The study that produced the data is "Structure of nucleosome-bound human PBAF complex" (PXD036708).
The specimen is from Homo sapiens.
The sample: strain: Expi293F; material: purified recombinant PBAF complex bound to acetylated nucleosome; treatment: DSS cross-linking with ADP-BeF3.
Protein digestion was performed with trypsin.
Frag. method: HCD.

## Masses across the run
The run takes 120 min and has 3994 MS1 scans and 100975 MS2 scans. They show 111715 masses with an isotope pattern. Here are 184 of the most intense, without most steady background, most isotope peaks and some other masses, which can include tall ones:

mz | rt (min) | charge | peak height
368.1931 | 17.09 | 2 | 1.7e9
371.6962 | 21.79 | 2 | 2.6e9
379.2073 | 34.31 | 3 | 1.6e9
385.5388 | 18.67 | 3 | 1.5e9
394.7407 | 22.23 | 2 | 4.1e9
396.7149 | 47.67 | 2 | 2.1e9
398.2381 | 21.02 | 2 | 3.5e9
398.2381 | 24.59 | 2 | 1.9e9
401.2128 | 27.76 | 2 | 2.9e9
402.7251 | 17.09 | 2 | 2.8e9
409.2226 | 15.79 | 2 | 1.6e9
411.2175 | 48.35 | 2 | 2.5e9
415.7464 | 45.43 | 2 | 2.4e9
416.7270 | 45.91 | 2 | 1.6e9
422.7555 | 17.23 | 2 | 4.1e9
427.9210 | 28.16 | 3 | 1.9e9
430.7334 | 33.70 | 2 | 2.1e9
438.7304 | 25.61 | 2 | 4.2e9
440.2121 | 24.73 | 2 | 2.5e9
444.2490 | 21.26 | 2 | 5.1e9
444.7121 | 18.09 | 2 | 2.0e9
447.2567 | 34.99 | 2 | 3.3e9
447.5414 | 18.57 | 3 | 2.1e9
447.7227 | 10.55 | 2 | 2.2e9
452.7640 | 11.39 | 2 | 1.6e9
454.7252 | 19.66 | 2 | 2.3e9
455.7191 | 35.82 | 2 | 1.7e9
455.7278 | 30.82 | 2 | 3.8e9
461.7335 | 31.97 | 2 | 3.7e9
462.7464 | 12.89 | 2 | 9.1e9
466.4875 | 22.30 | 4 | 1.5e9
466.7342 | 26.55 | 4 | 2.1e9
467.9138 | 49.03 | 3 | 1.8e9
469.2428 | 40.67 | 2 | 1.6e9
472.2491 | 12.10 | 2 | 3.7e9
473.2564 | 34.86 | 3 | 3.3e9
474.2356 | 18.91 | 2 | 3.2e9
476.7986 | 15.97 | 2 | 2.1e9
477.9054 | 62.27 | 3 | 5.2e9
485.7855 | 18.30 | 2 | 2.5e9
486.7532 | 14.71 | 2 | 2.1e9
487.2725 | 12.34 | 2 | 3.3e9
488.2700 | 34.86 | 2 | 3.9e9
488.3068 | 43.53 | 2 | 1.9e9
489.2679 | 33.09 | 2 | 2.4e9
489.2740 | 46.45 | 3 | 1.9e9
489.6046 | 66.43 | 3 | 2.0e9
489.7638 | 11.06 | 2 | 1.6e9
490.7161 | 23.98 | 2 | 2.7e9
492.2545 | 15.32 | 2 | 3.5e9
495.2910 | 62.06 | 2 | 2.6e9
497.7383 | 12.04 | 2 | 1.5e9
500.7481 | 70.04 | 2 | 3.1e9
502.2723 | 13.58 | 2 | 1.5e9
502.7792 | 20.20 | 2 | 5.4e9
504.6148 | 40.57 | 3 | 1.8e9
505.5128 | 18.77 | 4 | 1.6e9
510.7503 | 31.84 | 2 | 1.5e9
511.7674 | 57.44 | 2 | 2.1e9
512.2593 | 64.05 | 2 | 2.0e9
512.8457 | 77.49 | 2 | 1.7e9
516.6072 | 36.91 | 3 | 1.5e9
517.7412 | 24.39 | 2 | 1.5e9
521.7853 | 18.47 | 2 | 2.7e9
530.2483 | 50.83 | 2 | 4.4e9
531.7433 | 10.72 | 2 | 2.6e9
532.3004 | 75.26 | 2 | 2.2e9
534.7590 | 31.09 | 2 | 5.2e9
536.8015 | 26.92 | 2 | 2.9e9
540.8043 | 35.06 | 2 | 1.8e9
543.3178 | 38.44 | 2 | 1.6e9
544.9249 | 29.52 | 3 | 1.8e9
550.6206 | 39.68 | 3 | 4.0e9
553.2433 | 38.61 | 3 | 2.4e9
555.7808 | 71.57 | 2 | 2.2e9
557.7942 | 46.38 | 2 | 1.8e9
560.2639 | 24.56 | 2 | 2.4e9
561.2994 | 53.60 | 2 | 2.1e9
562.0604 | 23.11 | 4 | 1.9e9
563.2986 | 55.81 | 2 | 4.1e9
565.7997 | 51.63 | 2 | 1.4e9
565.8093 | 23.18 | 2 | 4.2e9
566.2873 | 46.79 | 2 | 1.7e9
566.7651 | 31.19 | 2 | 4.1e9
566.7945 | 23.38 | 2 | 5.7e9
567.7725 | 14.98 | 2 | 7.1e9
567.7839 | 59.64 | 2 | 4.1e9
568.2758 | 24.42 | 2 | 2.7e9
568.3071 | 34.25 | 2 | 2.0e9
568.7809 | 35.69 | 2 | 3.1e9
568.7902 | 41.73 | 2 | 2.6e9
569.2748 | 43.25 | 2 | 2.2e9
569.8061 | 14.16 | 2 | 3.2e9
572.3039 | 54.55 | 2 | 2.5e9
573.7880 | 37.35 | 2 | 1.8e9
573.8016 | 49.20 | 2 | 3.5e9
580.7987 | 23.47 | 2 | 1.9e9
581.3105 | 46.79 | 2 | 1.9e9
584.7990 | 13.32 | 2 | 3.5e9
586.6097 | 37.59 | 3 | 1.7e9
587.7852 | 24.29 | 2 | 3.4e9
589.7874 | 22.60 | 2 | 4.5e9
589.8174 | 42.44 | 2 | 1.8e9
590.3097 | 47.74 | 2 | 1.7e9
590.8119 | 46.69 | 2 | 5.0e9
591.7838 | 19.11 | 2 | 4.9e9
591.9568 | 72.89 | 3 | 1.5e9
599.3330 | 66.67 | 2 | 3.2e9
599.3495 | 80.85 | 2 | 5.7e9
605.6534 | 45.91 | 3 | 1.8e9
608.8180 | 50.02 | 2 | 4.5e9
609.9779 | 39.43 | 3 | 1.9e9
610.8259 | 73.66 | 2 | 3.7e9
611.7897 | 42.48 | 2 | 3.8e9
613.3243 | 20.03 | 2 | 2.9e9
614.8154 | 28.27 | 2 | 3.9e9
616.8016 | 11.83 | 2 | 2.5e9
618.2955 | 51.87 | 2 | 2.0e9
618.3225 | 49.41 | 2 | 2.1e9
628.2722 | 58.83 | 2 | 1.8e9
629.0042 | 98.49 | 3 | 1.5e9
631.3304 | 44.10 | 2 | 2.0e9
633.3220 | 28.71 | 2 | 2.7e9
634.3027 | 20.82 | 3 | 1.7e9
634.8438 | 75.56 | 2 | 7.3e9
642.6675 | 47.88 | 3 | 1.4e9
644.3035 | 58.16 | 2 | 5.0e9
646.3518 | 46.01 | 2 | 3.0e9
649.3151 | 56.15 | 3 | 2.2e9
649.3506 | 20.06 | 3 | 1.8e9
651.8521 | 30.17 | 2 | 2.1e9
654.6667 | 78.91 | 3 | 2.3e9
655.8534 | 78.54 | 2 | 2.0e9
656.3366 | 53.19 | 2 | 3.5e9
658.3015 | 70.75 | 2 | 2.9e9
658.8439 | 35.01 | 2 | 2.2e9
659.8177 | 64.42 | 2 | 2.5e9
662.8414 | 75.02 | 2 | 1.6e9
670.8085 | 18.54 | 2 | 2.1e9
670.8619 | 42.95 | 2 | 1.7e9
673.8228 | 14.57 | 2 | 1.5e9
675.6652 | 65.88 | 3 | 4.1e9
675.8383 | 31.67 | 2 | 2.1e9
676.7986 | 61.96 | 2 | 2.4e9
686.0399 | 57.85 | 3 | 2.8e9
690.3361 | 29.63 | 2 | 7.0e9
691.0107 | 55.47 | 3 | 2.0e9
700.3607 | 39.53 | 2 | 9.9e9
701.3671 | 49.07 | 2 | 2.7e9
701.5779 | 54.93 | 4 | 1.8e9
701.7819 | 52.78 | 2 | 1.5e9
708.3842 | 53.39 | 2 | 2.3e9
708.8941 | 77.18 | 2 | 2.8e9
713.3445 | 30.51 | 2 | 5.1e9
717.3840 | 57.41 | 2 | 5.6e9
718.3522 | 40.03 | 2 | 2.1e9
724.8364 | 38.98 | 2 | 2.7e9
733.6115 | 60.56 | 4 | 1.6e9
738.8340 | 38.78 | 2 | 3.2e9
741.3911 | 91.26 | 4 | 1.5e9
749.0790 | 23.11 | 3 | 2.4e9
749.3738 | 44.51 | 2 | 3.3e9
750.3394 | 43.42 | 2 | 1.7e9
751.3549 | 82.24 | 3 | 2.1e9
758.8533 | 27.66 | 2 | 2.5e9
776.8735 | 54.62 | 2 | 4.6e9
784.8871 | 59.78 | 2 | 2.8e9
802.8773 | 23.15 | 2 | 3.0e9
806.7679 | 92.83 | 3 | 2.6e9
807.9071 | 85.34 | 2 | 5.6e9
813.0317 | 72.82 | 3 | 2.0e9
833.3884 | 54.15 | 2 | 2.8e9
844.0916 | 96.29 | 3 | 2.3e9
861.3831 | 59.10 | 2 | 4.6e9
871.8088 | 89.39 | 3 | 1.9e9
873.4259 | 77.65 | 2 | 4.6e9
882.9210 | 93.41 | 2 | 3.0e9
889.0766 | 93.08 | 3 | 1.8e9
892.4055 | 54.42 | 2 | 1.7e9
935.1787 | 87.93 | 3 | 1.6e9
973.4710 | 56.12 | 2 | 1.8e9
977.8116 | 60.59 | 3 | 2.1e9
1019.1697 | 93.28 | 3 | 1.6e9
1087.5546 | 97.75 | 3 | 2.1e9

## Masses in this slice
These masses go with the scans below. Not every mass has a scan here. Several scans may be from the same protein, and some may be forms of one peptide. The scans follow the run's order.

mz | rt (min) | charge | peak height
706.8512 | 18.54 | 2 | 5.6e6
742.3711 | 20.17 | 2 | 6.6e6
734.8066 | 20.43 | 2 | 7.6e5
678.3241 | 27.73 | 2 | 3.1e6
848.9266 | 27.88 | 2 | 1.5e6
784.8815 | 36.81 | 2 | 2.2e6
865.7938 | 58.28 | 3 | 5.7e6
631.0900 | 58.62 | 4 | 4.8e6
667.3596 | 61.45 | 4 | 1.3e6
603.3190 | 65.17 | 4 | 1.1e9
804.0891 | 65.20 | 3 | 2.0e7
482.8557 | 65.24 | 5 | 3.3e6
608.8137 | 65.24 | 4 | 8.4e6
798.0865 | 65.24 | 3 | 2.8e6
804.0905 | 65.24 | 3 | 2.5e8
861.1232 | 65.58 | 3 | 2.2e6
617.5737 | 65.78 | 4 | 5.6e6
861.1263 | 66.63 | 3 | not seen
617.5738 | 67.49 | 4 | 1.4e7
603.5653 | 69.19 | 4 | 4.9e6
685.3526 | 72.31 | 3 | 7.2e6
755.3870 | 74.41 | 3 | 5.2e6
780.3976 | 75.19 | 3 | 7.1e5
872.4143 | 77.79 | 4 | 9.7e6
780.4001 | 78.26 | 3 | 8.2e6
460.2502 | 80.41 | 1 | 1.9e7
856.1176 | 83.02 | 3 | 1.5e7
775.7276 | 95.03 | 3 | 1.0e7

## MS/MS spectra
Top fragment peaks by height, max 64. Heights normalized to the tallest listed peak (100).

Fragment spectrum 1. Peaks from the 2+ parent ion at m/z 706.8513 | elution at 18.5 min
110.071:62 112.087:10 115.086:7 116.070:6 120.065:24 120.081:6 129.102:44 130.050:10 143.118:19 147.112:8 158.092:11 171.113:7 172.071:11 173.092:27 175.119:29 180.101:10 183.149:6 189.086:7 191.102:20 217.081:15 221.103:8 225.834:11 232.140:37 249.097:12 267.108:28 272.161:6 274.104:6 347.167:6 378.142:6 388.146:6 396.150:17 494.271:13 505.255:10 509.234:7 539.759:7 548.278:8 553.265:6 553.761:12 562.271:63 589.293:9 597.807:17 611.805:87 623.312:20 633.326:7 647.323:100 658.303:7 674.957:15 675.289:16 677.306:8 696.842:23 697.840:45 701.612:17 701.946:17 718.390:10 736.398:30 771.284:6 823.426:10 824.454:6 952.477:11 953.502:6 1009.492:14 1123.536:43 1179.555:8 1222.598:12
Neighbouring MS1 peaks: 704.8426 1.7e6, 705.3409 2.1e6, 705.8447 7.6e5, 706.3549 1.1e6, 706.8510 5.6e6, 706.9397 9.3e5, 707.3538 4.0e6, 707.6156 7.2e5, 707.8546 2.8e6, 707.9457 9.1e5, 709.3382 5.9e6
Proposed peptides:
  KVEHEISEGNVAT (0.99)
Fragment matches:
imm H 110.071
y1 120.065
internal VA-CO 143.118
internal VA 171.113
internal GN 172.071
y2-H2O 173.092
internal SE-CO 189.086
y2 191.102
internal SE 217.081
internal EH-H2O 249.097
internal EH 267.108
y3-H2O 272.161
internal SEG 274.104
internal EHE-H2O 378.142
internal SEGN 388.146
internal EHE 396.150
b4 494.271
b9++ 505.255
internal EHEI 509.234
b10-H2O++ 553.265
b10-NH3++ 553.761
b10++ 562.271
b11++ 611.805
b5 623.312
b12++ 647.323
y7 677.306
precursor-H2O++ 697.840
b6-H2O 718.390
b6 736.398
b7 823.426
b8 952.477
b9 1009.492
b10 1123.536
b11 1222.598

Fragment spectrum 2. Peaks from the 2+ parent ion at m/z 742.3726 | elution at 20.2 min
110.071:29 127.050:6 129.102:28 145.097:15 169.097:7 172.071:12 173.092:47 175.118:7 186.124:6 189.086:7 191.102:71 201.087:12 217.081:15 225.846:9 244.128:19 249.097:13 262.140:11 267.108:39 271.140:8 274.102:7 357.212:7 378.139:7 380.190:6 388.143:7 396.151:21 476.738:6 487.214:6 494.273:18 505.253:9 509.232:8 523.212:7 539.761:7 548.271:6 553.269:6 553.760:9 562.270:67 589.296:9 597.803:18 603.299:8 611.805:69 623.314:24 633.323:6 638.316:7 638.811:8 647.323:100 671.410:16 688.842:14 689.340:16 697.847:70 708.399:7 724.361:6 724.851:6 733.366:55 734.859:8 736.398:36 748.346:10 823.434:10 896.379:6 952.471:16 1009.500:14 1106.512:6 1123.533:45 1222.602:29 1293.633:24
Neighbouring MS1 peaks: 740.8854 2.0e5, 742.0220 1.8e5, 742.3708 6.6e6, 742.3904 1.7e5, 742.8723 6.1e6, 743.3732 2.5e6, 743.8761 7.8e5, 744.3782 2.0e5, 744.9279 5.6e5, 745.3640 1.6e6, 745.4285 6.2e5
Against scan 1, the neutral mass is about 71.04 Da heavier. The peaks in common include scan 1's b8, b9, b9++, b10, b10++, b11, b11++ and b12++. Shifted by that mass: scan 1's y1 to 191.102 (y2 here), y2 to 262.140 (y3 here), y7 to 748.346 (y8 here).
Proposed peptides:
  KVEHEISEGNVATA (0.99)
Fragment matches:
imm H 110.071
internal GN 172.071
y2-H2O 173.092
internal SE-CO 189.086
y2 191.102
internal SE 217.081
y3-H2O 244.128
internal EH-H2O 249.097
y3 262.140
internal EH 267.108
internal GNV 271.140
internal SEG 274.102
b3 357.212
internal EHE-H2O 378.139
internal HEI 380.190
internal SEGN 388.143
internal EHE 396.151
b8++ 476.738
b4 494.273
b9++ 505.253
internal EHEI 509.232
b10-H2O++ 553.269
b10-NH3++ 553.760
b10++ 562.270
b11-NH3++ 603.299
b11++ 611.805
b5 623.314
b12-H2O++ 638.316
b12-NH3++ 638.811
b12++ 647.323
b13-H2O++ 688.842
b13-NH3++ 689.340
b13++ 697.847
a6 708.399
precursor-H2O++ 733.366
b6 736.398
y8 748.346
b7 823.434
b8 952.471
b9 1009.500
b10-NH3 1106.512
b10 1123.533
b11 1222.602
b12 1293.633

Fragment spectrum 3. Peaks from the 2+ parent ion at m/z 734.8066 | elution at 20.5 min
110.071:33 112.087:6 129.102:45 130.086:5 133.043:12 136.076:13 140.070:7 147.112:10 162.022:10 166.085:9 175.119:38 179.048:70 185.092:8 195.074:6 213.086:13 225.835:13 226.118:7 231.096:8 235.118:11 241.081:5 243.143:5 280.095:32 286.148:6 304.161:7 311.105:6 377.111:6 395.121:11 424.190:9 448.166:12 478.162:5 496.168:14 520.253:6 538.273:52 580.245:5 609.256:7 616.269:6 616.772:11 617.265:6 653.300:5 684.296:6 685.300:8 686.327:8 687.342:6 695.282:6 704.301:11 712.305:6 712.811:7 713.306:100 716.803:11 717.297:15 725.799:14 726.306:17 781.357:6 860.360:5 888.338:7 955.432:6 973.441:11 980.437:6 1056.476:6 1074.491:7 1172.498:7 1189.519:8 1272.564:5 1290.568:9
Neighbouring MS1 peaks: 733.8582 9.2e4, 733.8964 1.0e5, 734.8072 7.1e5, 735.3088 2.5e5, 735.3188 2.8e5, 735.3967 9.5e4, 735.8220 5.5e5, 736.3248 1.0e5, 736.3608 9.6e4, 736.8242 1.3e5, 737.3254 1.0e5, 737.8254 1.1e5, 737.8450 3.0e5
Proposed peptides:
  ETEENKELTDTC[Carbamidomethyl] (0.99)
Fragment matches:
imm C(cam) 133.043
y1 179.048
b2-H2O 213.086
b2 231.096
internal NK 243.143
y2 280.095
y3-H2O 377.111
y3 395.121
y4-H2O 478.162
y4 496.168
y5 609.256
b6-H2O 713.306
precursor-H2O++ 725.799
precursor-H2O++ 13C 726.306
b7 860.360
b8-H2O 955.432
b8 973.441
y8 980.437
b9-H2O 1056.476
b9 1074.491
b10-NH3 1172.498
b10 1189.519
b11-H2O 1272.564
b11 1290.568

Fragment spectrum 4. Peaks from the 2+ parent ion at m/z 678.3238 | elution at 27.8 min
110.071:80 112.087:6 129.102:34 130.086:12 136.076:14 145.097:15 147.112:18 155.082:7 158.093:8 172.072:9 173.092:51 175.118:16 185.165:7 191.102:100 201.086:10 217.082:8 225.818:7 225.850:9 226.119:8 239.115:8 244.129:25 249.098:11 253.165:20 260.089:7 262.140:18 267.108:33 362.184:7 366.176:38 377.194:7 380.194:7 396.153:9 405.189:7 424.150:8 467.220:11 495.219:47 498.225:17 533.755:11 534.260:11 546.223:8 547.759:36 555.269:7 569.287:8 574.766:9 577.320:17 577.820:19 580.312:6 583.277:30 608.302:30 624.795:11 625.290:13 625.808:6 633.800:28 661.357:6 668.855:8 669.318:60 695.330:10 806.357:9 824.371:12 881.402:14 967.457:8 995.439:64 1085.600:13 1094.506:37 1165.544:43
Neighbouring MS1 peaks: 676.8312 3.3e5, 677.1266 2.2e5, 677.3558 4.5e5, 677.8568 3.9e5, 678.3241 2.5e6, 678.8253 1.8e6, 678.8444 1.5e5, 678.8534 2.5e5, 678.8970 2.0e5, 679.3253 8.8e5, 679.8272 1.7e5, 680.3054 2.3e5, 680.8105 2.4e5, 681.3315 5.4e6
Compared with scan 2, the neutral mass is about 128.10 Da lighter. Shared peaks include scan 2's y2 and y3. Moved by the same mass: that scan's b4 to 366.176 (b3 here), b5 to 495.219 (b4 here), b6 to 608.302 (b5 here), b7 to 695.330 (b6 here), b8 to 824.371 (b7 here).
Proposed peptides:
  VEHEISEGNVATA (0.99)
Fragment matches:
imm H 110.071
internal GN 172.072
y2-H2O 173.092
y2 191.102
internal SE 217.082
internal EH-CO 239.115
y3-H2O 244.129
internal EH-H2O 249.098
y3 262.140
internal EH 267.108
internal HEI-H2O 362.184
b3 366.176
internal HEI 380.194
internal EHE 396.153
b4 495.219
b9++ 498.225
b10++ 547.759
y11-H2O++ 555.269
b11-NH3++ 574.766
b11++ 583.277
b5 608.302
b12-H2O++ 624.795
b12-NH3++ 625.290
b12++ 633.800
precursor-H2O++ 669.318
b6 695.330
b7-H2O 806.357
b7 824.371
b8 881.402
b9 995.439
b10 1094.506
b11 1165.544

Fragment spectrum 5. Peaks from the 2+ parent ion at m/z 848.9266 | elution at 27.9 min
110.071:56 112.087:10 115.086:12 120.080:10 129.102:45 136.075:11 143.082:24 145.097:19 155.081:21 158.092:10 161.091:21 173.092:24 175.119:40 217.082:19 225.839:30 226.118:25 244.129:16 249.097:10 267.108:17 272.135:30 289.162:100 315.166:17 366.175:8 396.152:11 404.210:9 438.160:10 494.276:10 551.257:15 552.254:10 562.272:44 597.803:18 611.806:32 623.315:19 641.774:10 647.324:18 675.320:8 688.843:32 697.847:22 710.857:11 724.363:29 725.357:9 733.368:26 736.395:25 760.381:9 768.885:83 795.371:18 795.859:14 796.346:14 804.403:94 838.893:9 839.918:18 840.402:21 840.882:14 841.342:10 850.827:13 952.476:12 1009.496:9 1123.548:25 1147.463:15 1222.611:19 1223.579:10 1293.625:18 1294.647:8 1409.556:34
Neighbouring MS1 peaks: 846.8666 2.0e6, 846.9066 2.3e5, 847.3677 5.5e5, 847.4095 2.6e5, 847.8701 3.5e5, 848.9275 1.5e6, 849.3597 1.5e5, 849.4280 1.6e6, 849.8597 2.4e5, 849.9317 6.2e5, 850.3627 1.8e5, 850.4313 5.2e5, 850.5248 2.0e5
Compared with scan 2, the neutral mass is about 213.11 Da heavier. The peaks in common include that scan's b9, b10, b10++, b11, b11++, b12, b12++ and b13++. Shifted by that mass: that scan's y2 to 404.210 (y5 here).
Proposed peptides:
  KVEHEISEGNVATAAAA (0.99)
Fragment matches:
imm H 110.071
y2-H2O 143.082
internal AT-CO 145.097
internal AT-H2O 155.081
y2 161.091
internal AT 173.092
internal SE 217.082
internal ATA-H2O 226.118
internal ATA 244.129
internal EH-H2O 249.097
internal EH 267.108
internal ATAA 315.166
internal VEH 366.175
internal EHE 396.152
y5 404.210
b4 494.276
b10++ 562.272
b11++ 611.806
b5 623.315
b12++ 647.324
b13-H2O++ 688.843
b13++ 697.847
b14-H2O++ 724.363
b14++ 733.368
b6 736.395
b15-NH3++ 760.381
b15++ 768.885
b16++ 804.403
precursor-H2O++ 839.918
precursor-NH3++ 840.402
b8 952.476
b9 1009.496
b10 1123.548
b11 1222.611
b12 1293.625

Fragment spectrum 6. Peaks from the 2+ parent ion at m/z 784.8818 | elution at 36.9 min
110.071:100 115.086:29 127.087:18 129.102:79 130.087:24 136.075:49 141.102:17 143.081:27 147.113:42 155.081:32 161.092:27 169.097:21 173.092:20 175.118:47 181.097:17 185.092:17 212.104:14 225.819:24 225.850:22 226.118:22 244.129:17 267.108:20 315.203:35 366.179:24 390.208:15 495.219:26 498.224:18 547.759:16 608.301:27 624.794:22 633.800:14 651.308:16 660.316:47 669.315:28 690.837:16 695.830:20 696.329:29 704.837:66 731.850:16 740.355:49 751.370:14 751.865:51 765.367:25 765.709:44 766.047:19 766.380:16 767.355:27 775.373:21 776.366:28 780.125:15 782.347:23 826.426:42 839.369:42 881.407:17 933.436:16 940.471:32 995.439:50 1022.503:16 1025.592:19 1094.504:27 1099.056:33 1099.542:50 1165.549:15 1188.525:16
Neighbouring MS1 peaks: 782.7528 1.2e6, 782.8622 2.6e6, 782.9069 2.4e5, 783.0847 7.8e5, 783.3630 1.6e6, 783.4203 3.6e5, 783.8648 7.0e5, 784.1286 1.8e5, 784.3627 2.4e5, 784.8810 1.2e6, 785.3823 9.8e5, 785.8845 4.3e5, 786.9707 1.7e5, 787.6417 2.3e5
Against scan 5, this peptide measures about 128.09 Da lighter. The peaks in common include that scan's y2. Moved by the same mass: that scan's b4 to 366.179 (b3 here), b5 to 495.219 (b4 here), b6 to 608.301 (b5 here), b9 to 881.407 (b8 here), b10 to 995.439 (b9 here).
Proposed peptides:
  VEHEISEGNVATAAAA (0.99)
Fragment matches:
imm H 110.071
y2-H2O 143.081
y2 161.092
internal ATA-H2O 226.118
internal ATA 244.129
b3 366.179
b4 495.219
b9++ 498.224
b10++ 547.759
b5 608.301
b12-H2O++ 624.794
b12++ 633.800
b13-H2O++ 660.316
b13++ 669.315
b14-H2O++ 695.830
b14-NH3++ 696.329
b14++ 704.837
b15-NH3++ 731.850
b15++ 740.355
precursor-NH3++ 776.366
b8 881.407
b9 995.439
b10 1094.504
b11 1165.549

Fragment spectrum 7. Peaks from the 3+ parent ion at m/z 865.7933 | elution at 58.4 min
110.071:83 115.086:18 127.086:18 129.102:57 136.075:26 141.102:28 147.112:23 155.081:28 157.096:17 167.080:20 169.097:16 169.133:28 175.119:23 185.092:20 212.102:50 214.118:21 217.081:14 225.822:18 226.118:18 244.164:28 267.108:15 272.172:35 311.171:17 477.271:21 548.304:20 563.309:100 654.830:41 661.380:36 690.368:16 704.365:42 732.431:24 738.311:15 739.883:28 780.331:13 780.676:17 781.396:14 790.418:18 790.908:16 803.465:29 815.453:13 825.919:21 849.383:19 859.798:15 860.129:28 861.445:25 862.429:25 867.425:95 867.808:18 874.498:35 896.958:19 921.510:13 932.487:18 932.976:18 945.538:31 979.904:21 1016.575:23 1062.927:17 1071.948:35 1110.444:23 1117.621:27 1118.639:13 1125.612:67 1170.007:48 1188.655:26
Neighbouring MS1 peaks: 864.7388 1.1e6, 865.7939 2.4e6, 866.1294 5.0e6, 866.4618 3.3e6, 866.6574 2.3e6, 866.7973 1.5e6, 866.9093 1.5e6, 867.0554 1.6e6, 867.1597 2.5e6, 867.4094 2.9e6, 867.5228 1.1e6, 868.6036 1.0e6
Proposed peptides:
  KK[Carbamidomethyl]VEHEISEGNVATAAAAALASAATK (0.35)
  KKVEH[Carbamidomethyl]EISEGNVATAAAAALASAATK (0.20)
  KKVEHE[Carbamidomethyl]ISEGNVATAAAAALASAATK (0.05)
  KKVE[Carbamidomethyl]HEISEGNVATAAAAALASAATK (0.05)
Too few site-determining ions to place the modification firmly.
Fragment matches (top candidate):
imm H 110.071
y1-H2O 129.102
y1 147.112
internal AAA 214.118
y5 477.271
y6 548.304
b11++ 654.830
y7 661.380
b12++ 704.365
y8 732.431
b13++ 739.883
b14-H2O++ 781.396
b14++ 790.418
y9 803.465
b15++ 825.919
precursor-H2O+++ 859.798
precursor-NH3+++ 860.129
b16++ 861.445
y10 874.498
b17++ 896.958
b7 921.510
b18++ 932.487
y11 945.538
y12 1016.575
y13 1117.621
y14 1188.655

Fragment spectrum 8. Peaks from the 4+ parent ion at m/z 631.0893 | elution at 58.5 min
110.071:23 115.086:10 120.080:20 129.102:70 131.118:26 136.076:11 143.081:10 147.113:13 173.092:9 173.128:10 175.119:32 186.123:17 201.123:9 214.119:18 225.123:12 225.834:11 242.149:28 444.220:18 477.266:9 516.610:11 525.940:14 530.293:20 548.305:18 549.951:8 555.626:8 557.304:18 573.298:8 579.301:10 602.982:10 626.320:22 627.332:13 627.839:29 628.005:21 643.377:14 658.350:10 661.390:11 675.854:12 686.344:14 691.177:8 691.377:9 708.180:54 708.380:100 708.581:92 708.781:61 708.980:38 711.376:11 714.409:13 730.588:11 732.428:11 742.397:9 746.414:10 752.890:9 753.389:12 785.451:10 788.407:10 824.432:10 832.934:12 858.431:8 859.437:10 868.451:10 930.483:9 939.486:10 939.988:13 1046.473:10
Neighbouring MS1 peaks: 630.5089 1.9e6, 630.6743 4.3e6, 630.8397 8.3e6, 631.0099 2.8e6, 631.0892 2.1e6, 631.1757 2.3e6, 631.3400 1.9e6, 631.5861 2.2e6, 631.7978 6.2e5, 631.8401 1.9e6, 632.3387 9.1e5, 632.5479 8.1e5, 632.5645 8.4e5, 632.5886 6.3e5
Proposed peptides: not identified

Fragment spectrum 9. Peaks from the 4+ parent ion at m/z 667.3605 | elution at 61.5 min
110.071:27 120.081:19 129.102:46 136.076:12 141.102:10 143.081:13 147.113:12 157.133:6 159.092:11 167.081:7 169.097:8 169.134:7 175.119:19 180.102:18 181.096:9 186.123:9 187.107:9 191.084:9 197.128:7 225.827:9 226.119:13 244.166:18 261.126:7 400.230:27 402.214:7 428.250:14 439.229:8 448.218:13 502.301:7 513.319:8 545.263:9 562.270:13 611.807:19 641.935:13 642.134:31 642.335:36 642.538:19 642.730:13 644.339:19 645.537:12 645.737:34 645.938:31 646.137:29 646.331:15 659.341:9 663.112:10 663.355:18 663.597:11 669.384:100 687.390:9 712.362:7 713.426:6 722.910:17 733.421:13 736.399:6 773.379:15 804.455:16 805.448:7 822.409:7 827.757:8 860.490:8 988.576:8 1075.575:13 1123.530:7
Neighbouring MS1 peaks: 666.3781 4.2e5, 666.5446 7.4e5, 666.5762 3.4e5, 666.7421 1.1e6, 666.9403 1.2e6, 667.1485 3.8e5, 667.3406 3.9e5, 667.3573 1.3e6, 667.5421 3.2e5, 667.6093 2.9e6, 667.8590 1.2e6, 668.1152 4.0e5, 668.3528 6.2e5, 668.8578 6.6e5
Proposed peptides:
  KVEHEISEGNVATAAAAALASAATK[Carbamidomethyl]AK (0.30)
Fragment matches:
imm H 110.071
y1-H2O 129.102
y1 147.113
b10++ 562.270
b11++ 611.807
y21+++ 644.339
y15++ 687.390
y16++ 722.910
y7 733.421
b6 736.399
y8 804.455
y10 988.576
b10 1123.530

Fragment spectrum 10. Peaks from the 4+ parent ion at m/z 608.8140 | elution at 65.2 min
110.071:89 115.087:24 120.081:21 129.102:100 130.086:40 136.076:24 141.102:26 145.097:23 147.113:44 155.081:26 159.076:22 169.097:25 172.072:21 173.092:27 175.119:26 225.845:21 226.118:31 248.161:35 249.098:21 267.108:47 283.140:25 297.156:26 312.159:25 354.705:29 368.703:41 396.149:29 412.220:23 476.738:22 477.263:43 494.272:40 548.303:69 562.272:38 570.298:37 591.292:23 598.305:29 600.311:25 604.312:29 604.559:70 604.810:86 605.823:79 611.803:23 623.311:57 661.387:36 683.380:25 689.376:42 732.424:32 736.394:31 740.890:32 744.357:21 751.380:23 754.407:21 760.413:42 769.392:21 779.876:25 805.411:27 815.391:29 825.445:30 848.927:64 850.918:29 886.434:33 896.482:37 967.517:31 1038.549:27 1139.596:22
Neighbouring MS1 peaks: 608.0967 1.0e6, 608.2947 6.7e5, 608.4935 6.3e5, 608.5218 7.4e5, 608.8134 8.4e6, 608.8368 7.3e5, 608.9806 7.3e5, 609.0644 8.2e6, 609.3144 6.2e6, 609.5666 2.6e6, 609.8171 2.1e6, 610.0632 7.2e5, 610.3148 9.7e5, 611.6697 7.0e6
Proposed peptides: unassigned

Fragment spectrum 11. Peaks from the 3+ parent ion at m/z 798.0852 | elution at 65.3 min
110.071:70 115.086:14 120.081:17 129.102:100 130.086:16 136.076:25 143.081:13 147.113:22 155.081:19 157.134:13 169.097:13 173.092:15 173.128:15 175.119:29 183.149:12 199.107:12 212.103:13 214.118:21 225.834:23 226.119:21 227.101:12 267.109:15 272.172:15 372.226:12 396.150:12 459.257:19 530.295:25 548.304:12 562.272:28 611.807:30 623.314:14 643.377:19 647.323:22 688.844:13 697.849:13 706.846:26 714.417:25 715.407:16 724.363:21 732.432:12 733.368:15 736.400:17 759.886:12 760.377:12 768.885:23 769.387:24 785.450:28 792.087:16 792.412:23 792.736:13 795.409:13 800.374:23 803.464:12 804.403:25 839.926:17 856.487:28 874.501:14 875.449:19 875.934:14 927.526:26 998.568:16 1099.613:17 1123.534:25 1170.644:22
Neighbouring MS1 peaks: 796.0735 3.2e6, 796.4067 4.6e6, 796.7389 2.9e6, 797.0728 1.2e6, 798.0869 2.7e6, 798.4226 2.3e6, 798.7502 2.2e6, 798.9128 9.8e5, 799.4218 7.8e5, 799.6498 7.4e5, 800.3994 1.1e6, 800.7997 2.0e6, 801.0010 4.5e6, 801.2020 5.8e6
Against scan 5, this peptide measures about 695.40 Da heavier. The peaks in common include scan 5's b10, b10++, b11++, b12++, b13++, b14++, b15++ and b16++. Shifted by that mass: scan 5's y2 to 856.487 (y10 here), y5 to 1099.613 (y13 here).
Proposed peptides:
  KVEHEISEGNVATAAAAALASAAT[Dehydrated]K (0.80)
  KVEHEISEGNVATAAAAALAS[Dehydrated]AATK (0.10)
Too few site-determining ions to place the modification firmly.
Fragment matches (top candidate):
imm H 110.071
internal AA-CO 115.086
y1-H2O 129.102
y1-NH3 130.086
internal AA 143.081
y1 147.113
internal AT[Dehydrated] 155.081
internal AT 173.092
internal NV 214.118
internal AAT[Dehydrated] 226.119
internal EH 267.109
y4 372.226
internal EHE 396.150
y5 459.257
y6 530.295
b10++ 562.272
b11++ 611.807
b5 623.314
y7 643.377
b12++ 647.323
b13-H2O++ 688.844
b13++ 697.849
y8 714.417
b14-H2O++ 724.363
b14++ 733.368
b6 736.400
b15-H2O++ 759.886
b15-NH3++ 760.377
b15++ 768.885
b15++ 13C 769.387
y9 785.450
precursor-H2O+++ 792.087
precursor-NH3+++ 792.412
b16-H2O++ 795.409
b16++ 804.403
b17++ 839.926
y10 856.487
b18++ 875.449
y11 927.526
y12 998.568
y13 1099.613
b10 1123.534
y14 1170.644

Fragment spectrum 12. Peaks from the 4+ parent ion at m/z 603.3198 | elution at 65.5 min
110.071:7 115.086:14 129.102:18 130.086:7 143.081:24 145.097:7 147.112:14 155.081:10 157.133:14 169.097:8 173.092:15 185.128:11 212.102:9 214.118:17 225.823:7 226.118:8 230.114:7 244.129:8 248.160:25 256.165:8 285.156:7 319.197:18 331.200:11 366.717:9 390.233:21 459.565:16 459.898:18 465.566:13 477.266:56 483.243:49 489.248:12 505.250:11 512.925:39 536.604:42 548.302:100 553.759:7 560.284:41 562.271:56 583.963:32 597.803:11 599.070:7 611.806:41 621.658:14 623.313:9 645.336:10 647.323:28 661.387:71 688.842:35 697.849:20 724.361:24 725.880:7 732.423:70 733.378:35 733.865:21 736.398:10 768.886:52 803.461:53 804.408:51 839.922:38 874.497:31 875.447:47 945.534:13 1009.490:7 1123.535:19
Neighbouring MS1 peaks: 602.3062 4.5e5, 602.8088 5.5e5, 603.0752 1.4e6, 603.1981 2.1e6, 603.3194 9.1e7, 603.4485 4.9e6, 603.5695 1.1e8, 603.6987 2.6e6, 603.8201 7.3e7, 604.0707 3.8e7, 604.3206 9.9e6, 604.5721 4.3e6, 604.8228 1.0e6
Compared with scan 5, the neutral mass is about 713.41 Da heavier. Shared peaks include scan 5's b9, b10, b10++, b11++, b12++, b13++, b15++ and b16++. Moved by the same mass: that scan's y2 to 874.497 (y10 here).
Proposed peptides:
  KVEHEISEGNVATAAAAALASAATK (0.99)
Fragment matches:
imm H 110.071
internal AA-CO 115.086
y1-H2O 129.102
y1-NH3 130.086
internal AA 143.081
internal AT-CO 145.097
y1 147.112
internal AT-H2O 155.081
internal AL-CO 157.133
internal AT 173.092
internal AL 185.128
internal ASA-H2O 212.102
internal NV 214.118
internal ATA-H2O 226.118
internal ASA 230.114
internal ATA 244.129
y2 248.160
internal AAL 256.165
internal NVA 285.156
y3 319.197
y7++ 331.200
y8++ 366.717
y4 390.233
b13+++ 465.566
y5 477.266
b14+++ 489.248
b9++ 505.250
b15+++ 512.925
b16+++ 536.604
y6 548.302
b10-NH3++ 553.759
b17+++ 560.284
b10++ 562.271
b18+++ 583.963
b11++ 611.806
b19+++ 621.658
b5 623.313
b20+++ 645.336
b12++ 647.323
y7 661.387
b13-H2O++ 688.842
b13++ 697.849
b14-H2O++ 724.361
y8 732.423
b6 736.398
b15++ 768.886
y9 803.461
b16++ 804.408
b17++ 839.922
y10 874.497
b18++ 875.447
y11 945.534
b9 1009.490
b10 1123.535

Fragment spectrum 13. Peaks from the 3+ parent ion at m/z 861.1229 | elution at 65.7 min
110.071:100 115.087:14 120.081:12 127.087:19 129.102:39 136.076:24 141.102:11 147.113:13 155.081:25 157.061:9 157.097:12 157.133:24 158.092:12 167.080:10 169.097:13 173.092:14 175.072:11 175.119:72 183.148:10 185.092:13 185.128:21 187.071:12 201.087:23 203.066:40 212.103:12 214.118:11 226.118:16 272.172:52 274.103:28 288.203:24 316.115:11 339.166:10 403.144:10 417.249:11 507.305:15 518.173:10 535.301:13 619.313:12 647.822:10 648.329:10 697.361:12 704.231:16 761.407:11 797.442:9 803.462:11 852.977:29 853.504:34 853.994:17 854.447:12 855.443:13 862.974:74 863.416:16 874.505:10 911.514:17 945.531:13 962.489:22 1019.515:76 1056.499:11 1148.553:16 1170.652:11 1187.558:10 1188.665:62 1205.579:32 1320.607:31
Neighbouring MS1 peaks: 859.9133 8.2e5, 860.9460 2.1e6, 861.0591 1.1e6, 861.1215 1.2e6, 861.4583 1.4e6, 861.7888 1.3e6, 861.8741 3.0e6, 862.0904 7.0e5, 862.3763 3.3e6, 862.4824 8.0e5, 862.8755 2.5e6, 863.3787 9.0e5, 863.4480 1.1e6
Proposed peptides:
  K[Carbamyl]KVEHEISEGNVATAAAAALASAATK (0.40)
Fragment matches:
imm H 110.071
y1-H2O 129.102
y1 147.113
b11++ 647.822
b11++ 13C 648.329
b12++ 697.361
y9 803.462
b16++ 854.447
precursor-NH3+++ 855.443
y10 874.505
y11 945.531
y14-H2O 1170.652
y14 1188.665

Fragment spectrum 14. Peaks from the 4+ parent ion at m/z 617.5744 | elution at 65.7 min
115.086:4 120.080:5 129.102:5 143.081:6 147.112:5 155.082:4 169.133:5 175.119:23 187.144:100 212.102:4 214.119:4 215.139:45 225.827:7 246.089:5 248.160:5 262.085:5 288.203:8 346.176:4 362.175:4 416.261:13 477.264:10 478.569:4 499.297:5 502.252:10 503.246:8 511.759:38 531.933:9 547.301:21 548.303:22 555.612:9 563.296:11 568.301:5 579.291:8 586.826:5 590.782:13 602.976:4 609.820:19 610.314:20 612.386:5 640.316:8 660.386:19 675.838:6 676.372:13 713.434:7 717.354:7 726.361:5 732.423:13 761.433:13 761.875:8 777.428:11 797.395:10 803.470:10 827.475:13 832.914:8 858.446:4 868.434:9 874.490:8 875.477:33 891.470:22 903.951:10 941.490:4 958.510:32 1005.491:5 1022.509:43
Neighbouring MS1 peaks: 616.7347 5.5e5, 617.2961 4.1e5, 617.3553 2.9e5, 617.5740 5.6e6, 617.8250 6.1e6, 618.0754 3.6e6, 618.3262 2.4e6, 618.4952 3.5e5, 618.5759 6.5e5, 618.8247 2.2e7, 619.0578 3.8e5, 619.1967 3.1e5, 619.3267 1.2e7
Proposed peptides:
  KVEH[Carbamidomethyl]EISEGNVATAAAAALASAATK (0.25)
  K[Carbamidomethyl]VEHEISEGNVATAAAAALASAATK (0.15)
  KVEHEISE[Carbamidomethyl]GNVATAAAAALASAATK (0.10)
  KVEHE[Carbamidomethyl]ISEGNVATAAAAALASAATK (0.10)
Too few site-determining ions to place the modification firmly.
Fragment matches (top candidate):
y1-H2O 129.102
y1 147.112
internal AAA 214.119
y2 248.160
y5 477.264
b15+++ 531.933
y6 548.303
b16+++ 555.612
b17+++ 579.291
b10++ 590.782
b18+++ 602.976
b11++ 640.316
b12++ 675.838
b13-H2O++ 717.354
b13++ 726.361
y8 732.423
b14++ 761.875
b15++ 797.395
b16++ 832.914
b17++ 868.434
y10 874.490
b18++ 903.951

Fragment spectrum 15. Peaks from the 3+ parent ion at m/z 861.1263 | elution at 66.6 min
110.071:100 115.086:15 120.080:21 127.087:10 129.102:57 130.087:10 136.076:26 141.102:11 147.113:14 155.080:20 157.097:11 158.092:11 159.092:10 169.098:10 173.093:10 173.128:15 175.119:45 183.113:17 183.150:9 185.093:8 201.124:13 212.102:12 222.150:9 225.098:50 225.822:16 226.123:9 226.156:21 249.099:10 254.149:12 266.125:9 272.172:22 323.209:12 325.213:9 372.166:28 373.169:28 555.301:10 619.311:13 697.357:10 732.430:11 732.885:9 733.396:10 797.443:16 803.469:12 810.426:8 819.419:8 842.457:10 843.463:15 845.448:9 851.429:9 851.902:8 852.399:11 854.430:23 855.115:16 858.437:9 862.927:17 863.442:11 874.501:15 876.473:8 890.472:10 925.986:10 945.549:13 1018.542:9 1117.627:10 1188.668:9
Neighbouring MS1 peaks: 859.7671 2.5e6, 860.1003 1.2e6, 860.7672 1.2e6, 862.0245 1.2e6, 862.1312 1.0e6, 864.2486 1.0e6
Proposed peptides:
  K[Carbamyl]KVEHEISEGNVATAAAAALASAATK (0.35)
Fragment matches:
imm H 110.071
y1-H2O 129.102
y1-NH3 130.087
y1 147.113
b12++ 697.357
y8 732.430
b13++ 732.885
y9 803.469
b16-H2O++ 845.448
b16++ 854.430
precursor-H2O+++ 855.115
y10 874.501
b7-NH3 890.472
y11 945.549
y22-H2O++ 1018.542
y13 1117.627
y14 1188.668

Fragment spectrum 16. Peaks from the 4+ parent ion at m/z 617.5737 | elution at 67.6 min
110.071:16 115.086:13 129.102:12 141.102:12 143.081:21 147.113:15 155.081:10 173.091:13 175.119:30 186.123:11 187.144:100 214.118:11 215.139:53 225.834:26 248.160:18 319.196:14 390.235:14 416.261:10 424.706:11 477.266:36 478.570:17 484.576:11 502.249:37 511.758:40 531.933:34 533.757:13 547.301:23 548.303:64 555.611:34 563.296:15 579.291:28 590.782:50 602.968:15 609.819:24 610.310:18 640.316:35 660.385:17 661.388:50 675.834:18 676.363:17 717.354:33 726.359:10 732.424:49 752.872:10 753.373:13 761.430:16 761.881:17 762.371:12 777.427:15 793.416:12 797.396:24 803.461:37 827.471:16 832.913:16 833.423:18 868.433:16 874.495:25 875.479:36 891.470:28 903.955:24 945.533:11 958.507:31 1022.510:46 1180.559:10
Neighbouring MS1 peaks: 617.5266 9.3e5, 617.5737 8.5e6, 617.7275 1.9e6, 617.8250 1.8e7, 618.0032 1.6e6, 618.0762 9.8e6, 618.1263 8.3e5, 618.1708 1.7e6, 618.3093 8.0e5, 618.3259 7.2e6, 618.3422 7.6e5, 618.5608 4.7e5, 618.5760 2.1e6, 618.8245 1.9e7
Against scan 12, the neutral mass is about 57.02 Da heavier. The peaks in common include that scan's y4, y5, y6, y7, y8, y9, y10 and y11. Shifted by that mass, divided by the ion's charge: that scan's b6 to 793.416, b9++ to 533.757, b10 to 1180.559, b10++ to 590.782, b11++ to 640.316.
Proposed peptides:
  K[Carbamidomethyl]VEHEISEGNVATAAAAALASAATK (0.60)
  KVEH[Carbamidomethyl]EISEGNVATAAAAALASAATK (0.10)
  [Carbamidomethyl]-KVEHEISEGNVATAAAAALASAATK (0.05)
Too few site-determining ions to place the modification firmly.
Fragment matches (top candidate):
imm H 110.071
internal AA-CO 115.086
y1-H2O 129.102
internal AA 143.081
y1 147.113
internal AT-H2O 155.081
internal AT 173.091
internal NV-CO 186.123
internal NV 214.118
y2 248.160
y3 319.196
y4 390.235
y5 477.266
b13+++ 484.576
b15+++ 531.933
b9++ 533.757
y6 548.303
b16+++ 555.611
b17+++ 579.291
b10++ 590.782
b18+++ 602.968
b11++ 640.316
y7 661.388
b12++ 675.834
b13-H2O++ 717.354
b13++ 726.359
y8 732.424
b14-H2O++ 752.872
b14-H2O++ 13C 753.373
b14++ 761.881
b6 793.416
b15++ 797.396
y9 803.461
b16++ 832.913
b17++ 868.433
y10 874.495
b18++ 903.955
y11 945.533
b10 1180.559

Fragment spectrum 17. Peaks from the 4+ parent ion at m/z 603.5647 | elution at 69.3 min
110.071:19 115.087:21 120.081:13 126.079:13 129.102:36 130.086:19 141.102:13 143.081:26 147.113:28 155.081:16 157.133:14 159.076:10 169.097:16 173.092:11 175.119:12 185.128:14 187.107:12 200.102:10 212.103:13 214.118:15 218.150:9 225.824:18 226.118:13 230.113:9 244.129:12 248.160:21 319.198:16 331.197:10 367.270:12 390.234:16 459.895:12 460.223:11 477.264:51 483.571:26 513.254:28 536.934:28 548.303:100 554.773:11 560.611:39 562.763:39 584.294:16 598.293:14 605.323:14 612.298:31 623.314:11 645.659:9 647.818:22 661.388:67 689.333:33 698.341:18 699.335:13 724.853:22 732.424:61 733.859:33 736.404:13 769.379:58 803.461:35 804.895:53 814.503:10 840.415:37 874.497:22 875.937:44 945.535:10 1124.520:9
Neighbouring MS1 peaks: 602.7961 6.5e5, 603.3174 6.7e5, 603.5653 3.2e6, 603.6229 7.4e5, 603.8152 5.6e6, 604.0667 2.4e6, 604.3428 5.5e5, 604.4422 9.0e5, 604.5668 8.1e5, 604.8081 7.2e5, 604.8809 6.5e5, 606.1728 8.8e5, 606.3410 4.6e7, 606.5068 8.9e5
Compared with scan 12, this peptide measures about 0.98 Da heavier. The peaks in common include scan 12's y5, y6, y7, y7++, y8, y9, y10 and y11. Shifted by that mass, divided by the ion's charge: that scan's b10 to 1124.520, b10++ to 562.763, b11++ to 612.298, b12++ to 647.818, b13++ to 698.341.
Proposed peptides:
  KVEHEISEGN[Deamidated]VATAAAAALASAATK (0.95)
Fragment matches:
imm H 110.071
internal AA-CO 115.087
y1-H2O 129.102
y1-NH3 130.086
internal AA 143.081
y1 147.113
internal AT-H2O 155.081
internal AL-CO 157.133
internal AS 159.076
internal AT 173.092
internal AL 185.128
y4-NH3++ 187.107
internal ASA-H2O 212.103
internal AAA 214.118
internal ATA-H2O 226.118
internal ASA 230.113
internal ATA 244.129
y2 248.160
y3 319.198
y7++ 331.197
y4 390.234
y5 477.264
b15+++ 513.254
b16+++ 536.934
y6 548.303
b17+++ 560.611
b10++ 562.763
b18+++ 584.294
b11++ 612.298
b5 623.314
b20+++ 645.659
b12++ 647.818
y7 661.388
b13-H2O++ 689.333
b13++ 698.341
b14-H2O++ 724.853
y8 732.424
b14++ 733.859
b6 736.404
b15++ 769.379
y9 803.461
b16++ 804.895
b17++ 840.415
y10 874.497
b18++ 875.937
y11 945.535
b10 1124.520

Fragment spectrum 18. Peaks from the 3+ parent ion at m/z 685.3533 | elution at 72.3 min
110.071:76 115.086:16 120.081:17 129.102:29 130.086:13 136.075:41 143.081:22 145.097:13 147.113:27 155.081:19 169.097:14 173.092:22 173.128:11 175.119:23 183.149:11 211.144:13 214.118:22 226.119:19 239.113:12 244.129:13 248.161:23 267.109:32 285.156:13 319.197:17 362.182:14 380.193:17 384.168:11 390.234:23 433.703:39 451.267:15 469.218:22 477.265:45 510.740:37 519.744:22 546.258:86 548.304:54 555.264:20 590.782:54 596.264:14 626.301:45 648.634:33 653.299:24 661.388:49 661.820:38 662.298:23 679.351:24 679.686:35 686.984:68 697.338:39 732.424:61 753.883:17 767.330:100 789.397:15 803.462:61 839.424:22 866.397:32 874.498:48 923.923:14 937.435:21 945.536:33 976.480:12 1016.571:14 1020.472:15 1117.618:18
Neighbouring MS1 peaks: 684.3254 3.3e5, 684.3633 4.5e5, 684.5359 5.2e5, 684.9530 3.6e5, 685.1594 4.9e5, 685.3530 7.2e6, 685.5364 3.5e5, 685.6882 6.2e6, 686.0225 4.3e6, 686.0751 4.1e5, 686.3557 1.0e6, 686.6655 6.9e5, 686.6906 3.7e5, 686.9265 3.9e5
Relative to scan 12, this peptide measures about 356.21 Da lighter. Recurring here: that scan's y4, y5, y6, y7, y8, y9, y10 and y11. Shifted by that mass, divided by the ion's charge: scan 12's b5 to 267.109 (b2 here), b6 to 380.193 (b3 here), b10 to 767.330 (b7 here), b10++ to 384.168 (b7++ here), b11++ to 433.703 (b8++ here).
Proposed peptides:
  HEISEGNVATAAAAALASAATK (0.99)
Fragment matches:
imm H 110.071
internal AA-CO 115.086
y1-H2O 129.102
y1-NH3 130.086
internal AA 143.081
internal AT-CO 145.097
y1 147.113
internal AT-H2O 155.081
internal AT 173.092
internal NV 214.118
internal ATA-H2O 226.119
a2 239.113
internal ATA 244.129
y2 248.161
b2 267.109
internal NVA 285.156
y3 319.197
b3-H2O 362.182
b3 380.193
b7++ 384.168
y4 390.234
b8++ 433.703
b9++ 469.218
y5 477.265
b10-H2O++ 510.740
b10++ 519.744
b11-H2O++ 546.258
y6 548.304
b11++ 555.264
b12++ 590.782
b5 596.264
b13++ 626.301
y7 661.388
b14++ 661.820
precursor-H2O+++ 679.351
precursor-H2O+++ 13C 679.686
b15++ 697.338
y8 732.424
b16++ 753.883
b7 767.330
b17++ 789.397
y9 803.462
b8 866.397
y10 874.498
b9 937.435
y11 945.536
y12 1016.571
b10-H2O 1020.472
y13 1117.618

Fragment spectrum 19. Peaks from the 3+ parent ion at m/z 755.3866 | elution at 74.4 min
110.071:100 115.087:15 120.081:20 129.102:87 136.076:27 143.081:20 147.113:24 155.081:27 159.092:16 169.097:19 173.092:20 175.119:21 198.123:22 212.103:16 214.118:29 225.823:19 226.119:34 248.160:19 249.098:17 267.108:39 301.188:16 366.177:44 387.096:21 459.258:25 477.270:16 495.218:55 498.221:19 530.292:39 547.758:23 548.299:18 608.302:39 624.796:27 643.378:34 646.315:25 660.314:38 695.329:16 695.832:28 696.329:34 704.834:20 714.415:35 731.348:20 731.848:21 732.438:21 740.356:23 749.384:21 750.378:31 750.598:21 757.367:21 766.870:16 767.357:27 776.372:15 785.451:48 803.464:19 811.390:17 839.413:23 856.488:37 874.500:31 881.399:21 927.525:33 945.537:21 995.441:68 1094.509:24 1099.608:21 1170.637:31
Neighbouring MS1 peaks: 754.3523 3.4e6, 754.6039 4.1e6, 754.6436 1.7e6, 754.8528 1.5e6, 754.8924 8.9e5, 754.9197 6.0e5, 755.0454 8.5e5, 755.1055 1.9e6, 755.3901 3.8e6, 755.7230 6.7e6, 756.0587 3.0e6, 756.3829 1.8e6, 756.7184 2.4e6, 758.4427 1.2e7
Proposed peptides: no reliable match

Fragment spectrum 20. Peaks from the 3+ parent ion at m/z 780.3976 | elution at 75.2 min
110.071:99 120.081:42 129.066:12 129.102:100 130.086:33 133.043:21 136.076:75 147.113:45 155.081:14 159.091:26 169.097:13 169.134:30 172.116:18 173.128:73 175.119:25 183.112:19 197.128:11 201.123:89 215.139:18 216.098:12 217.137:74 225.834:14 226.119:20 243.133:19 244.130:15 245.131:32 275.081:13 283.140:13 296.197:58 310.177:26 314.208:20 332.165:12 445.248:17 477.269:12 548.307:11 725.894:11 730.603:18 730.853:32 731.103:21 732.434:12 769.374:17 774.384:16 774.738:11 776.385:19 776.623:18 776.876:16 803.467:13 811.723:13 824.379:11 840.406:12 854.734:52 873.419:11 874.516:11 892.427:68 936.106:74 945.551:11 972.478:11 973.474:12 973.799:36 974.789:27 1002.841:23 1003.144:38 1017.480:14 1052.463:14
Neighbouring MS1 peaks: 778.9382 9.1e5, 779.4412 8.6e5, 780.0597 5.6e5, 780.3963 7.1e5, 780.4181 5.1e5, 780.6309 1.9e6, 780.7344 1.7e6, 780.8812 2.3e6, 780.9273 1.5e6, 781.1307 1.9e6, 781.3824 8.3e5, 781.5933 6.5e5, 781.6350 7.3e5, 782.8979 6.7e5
Proposed peptides: unidentified

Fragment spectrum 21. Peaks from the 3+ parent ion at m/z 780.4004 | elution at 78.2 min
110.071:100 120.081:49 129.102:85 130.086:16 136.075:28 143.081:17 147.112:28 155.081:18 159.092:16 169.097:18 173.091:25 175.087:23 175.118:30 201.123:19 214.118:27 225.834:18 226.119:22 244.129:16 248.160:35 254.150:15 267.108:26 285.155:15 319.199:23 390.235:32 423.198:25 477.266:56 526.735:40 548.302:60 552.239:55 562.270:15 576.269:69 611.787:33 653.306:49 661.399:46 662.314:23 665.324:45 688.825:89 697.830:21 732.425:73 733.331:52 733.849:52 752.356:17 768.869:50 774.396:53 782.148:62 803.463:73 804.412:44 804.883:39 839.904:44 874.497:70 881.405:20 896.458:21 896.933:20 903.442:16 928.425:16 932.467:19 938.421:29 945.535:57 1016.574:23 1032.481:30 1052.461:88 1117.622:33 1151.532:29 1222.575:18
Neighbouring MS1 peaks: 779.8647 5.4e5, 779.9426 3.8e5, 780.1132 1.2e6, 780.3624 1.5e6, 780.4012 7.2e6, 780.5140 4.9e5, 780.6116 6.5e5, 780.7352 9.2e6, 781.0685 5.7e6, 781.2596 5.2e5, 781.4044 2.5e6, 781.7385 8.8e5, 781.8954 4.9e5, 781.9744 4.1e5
Proposed peptides:
  VEH[Carbamidomethyl]EISEGNVATAAAAALASAATK (0.45)
  VE[Carbamidomethyl]HEISEGNVATAAAAALASAATK (0.15)
  [Carbamidomethyl]-VEHEISEGNVATAAAAALASAATK (0.15)
Too few site-determining ions to place the modification firmly.
Fragment matches (top candidate):
imm H 110.071
y1-H2O 129.102
y1-NH3 130.086
internal AA 143.081
y1 147.112
internal AT-H2O 155.081
internal AT 173.091
a2 201.123
internal NV 214.118
internal ATA-H2O 226.119
internal ATA 244.129
y2 248.160
internal NVA 285.155
y3 319.199
y4 390.235
b3 423.198
y5 477.266
b9++ 526.735
y6 548.302
b4 552.239
b10++ 576.269
b11++ 611.787
b12-H2O++ 653.306
b12++ 662.314
b5 665.324
b13-H2O++ 688.825
b13++ 697.830
y8 732.425
b6 752.356
b15++ 768.869
precursor-H2O+++ 774.396
y9 803.463
b17++ 839.904
y10 874.497
b7 881.405
b8 938.421
y11 945.535
y12 1016.574
b9 1052.461
y13 1117.622
b10 1151.532
b11 1222.575

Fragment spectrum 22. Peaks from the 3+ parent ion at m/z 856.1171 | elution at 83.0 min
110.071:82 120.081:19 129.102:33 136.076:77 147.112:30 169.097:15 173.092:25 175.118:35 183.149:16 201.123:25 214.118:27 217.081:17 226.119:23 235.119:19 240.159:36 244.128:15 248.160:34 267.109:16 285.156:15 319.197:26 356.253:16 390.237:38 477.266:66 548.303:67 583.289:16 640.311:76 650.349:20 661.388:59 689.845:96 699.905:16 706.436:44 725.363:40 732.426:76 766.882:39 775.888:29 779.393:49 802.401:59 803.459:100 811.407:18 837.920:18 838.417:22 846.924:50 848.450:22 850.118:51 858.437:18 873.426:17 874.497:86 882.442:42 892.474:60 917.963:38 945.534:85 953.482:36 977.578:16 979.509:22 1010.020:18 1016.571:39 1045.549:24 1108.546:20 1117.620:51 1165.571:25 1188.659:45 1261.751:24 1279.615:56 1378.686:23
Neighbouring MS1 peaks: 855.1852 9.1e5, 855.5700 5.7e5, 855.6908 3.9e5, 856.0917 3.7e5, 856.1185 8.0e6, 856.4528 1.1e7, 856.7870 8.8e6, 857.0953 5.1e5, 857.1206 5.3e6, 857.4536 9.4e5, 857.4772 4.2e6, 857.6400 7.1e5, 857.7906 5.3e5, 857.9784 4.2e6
Against scan 12, this peptide measures about 156.08 Da heavier. Recurring here: that scan's y4, y5, y6, y7, y8, y9, y10 and y11. Shifted by that mass, divided by the ion's charge: scan 12's b5 to 779.393 (b6 here), b6 to 892.474 (b7 here), b9 to 1165.571 (b10 here), b9++ to 583.289 (b10++ here), b10 to 1279.615 (b11 here).
Proposed peptides:
  KK[Formyl]VEHEISEGNVATAAAAALASAATK (0.70)
  [Formyl]-KKVEHEISEGNVATAAAAALASAATK (0.10)
Too few site-determining ions to place the modification firmly.
Fragment matches (top candidate):
imm H 110.071
y1-H2O 129.102
y1 147.112
internal AT 173.092
internal IS 201.123
internal NV 214.118
internal SE 217.081
internal ATA-H2O 226.119
internal ATA 244.128
y2 248.160
internal EH 267.109
internal NVA 285.156
y3 319.197
y4 390.237
y5 477.266
y6 548.303
b10++ 583.289
b11++ 640.311
b5 650.349
y7 661.388
b12++ 689.845
b13++ 725.363
y8 732.426
b14-H2O++ 766.882
b14++ 775.888
b6 779.393
b15-H2O++ 802.401
y9 803.459
b15++ 811.407
y19++ 837.920
b16-NH3++ 838.417
b16++ 846.924
precursor-H2O+++ 850.118
b17-H2O++ 873.426
y10 874.497
b17++ 882.442
b7 892.474
b18++ 917.963
y11 945.534
b19++ 953.482
b8 979.509
b20++ 1010.020
y12 1016.571
b21++ 1045.549
b9 1108.546
y13 1117.620
b10 1165.571
y14 1188.659
b11 1279.615
b12 1378.686

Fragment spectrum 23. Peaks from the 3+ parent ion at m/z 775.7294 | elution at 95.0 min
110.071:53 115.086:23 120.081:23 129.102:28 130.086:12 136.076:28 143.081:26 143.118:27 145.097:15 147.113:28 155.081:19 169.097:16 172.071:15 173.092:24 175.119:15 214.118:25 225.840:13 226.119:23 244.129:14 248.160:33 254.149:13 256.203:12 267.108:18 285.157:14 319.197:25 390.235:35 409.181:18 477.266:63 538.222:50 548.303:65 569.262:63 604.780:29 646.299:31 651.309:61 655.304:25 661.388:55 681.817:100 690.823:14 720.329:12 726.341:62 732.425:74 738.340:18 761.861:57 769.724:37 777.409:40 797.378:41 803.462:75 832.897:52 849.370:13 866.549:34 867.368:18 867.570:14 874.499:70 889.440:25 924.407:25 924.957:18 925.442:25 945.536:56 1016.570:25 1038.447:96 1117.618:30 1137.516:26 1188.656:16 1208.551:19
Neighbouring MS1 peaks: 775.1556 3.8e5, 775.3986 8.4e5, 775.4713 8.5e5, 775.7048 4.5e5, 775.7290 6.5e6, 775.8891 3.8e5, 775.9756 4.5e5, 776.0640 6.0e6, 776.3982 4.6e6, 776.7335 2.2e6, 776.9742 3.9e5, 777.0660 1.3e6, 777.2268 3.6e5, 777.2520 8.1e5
Proposed peptides:
  [Carbamyl]-VEHEISEGNVATAAAAALASAATK (0.45)
Fragment matches:
imm H 110.071
a1 115.086
y1-H2O 129.102
y1-NH3 130.086
b1 143.081
internal AT-CO 145.097
y1 147.113
internal AT-H2O 155.081
internal GN 172.071
internal AT 173.092
internal NV 214.118
a2 244.129
y2 248.160
internal EH 267.108
internal NVA 285.157
y3 319.197
y4 390.235
b3 409.181
y5 477.266
b4 538.222
y6 548.303
b10++ 569.262
b11++ 604.780
b12-H2O++ 646.299
b5 651.309
b12++ 655.304
y7 661.388
b13-H2O++ 681.817
b13++ 690.823
b6-H2O 720.329
b14++ 726.341
y8 732.425
b6 738.340
b15++ 761.861
precursor-H2O+++ 769.724
b16++ 797.378
y9 803.462
b17++ 832.897
b7-H2O 849.370
y10 874.499
b18++ 889.440
b8 924.407
b19++ 924.957
y11 945.536
y12 1016.570
b9 1038.447
y13 1117.618
b10 1137.516
y14 1188.656
b11 1208.551

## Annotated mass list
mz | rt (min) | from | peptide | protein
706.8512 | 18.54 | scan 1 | KVEHEISEGNVAT | SMARCC1
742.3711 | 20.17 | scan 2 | KVEHEISEGNVATA | SMARCC1
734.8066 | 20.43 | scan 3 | ETEENKELTDTC[Carbamidomethyl] | SMARCC1
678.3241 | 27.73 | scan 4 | VEHEISEGNVATA | SMARCC1
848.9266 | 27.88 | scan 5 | KVEHEISEGNVATAAAA | SMARCC1
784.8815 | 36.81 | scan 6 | VEHEISEGNVATAAAA | SMARCC1
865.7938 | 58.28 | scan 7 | KK[Carbamidomethyl]VEHEISEGNVATAAAAALASAATK (only a guess) | SMARCC1, if the peptide is right
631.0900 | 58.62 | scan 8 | unknown | -
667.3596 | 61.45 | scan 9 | KVEHEISEGNVATAAAAALASAATK[Carbamidomethyl]AK (only a guess) | SMARCC1, if the peptide is right
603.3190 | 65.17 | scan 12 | KVEHEISEGNVATAAAAALASAATK | SMARCC1
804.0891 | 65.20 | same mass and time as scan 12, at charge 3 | KVEHEISEGNVATAAAAALASAATK | SMARCC1
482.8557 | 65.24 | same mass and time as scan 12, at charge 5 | KVEHEISEGNVATAAAAALASAATK | SMARCC1
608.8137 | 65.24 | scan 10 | unknown | -
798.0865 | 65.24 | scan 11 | KVEHEISEGNVATAAAAALASAAT[Dehydrated]K (site uncertain) | SMARCC1
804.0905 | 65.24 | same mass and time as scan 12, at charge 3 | KVEHEISEGNVATAAAAALASAATK | SMARCC1
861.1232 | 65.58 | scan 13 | K[Carbamyl]KVEHEISEGNVATAAAAALASAATK (only a guess) | SMARCC1, if the peptide is right
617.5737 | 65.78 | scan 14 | KVEH[Carbamidomethyl]EISEGNVATAAAAALASAATK (only a guess) | SMARCC1, if the peptide is right
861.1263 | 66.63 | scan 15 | K[Carbamyl]KVEHEISEGNVATAAAAALASAATK (only a guess) | SMARCC1, if the peptide is right
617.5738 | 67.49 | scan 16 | K[Carbamidomethyl]VEHEISEGNVATAAAAALASAATK (uncertain) | SMARCC1, if the peptide is right
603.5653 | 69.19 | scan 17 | KVEHEISEGN[Deamidated]VATAAAAALASAATK | SMARCC1
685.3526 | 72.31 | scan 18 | HEISEGNVATAAAAALASAATK | SMARCC1
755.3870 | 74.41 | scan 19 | unknown | -
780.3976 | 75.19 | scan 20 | unknown | -
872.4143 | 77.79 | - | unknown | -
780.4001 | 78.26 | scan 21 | VEH[Carbamidomethyl]EISEGNVATAAAAALASAATK (only a guess) | SMARCC1, if the peptide is right
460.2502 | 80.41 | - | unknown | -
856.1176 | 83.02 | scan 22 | KK[Formyl]VEHEISEGNVATAAAAALASAATK (site uncertain) | SMARCC1
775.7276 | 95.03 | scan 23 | [Carbamyl]-VEHEISEGNVATAAAAALASAATK (only a guess) | SMARCC1, if the peptide is right

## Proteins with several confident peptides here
- Scans 1, 2, 3, 4, 5, 6, 11, 12, 17, 18 and 22: 9 peptides of SWI/SNF complex subunit SMARCC1 (SMARCC1, Q92922). These scans cover residues 834-845 and 855-880 of its 1105 residues. Scans 7, 9, 13, 14, 15, 16, 21 and 23 may belong here too.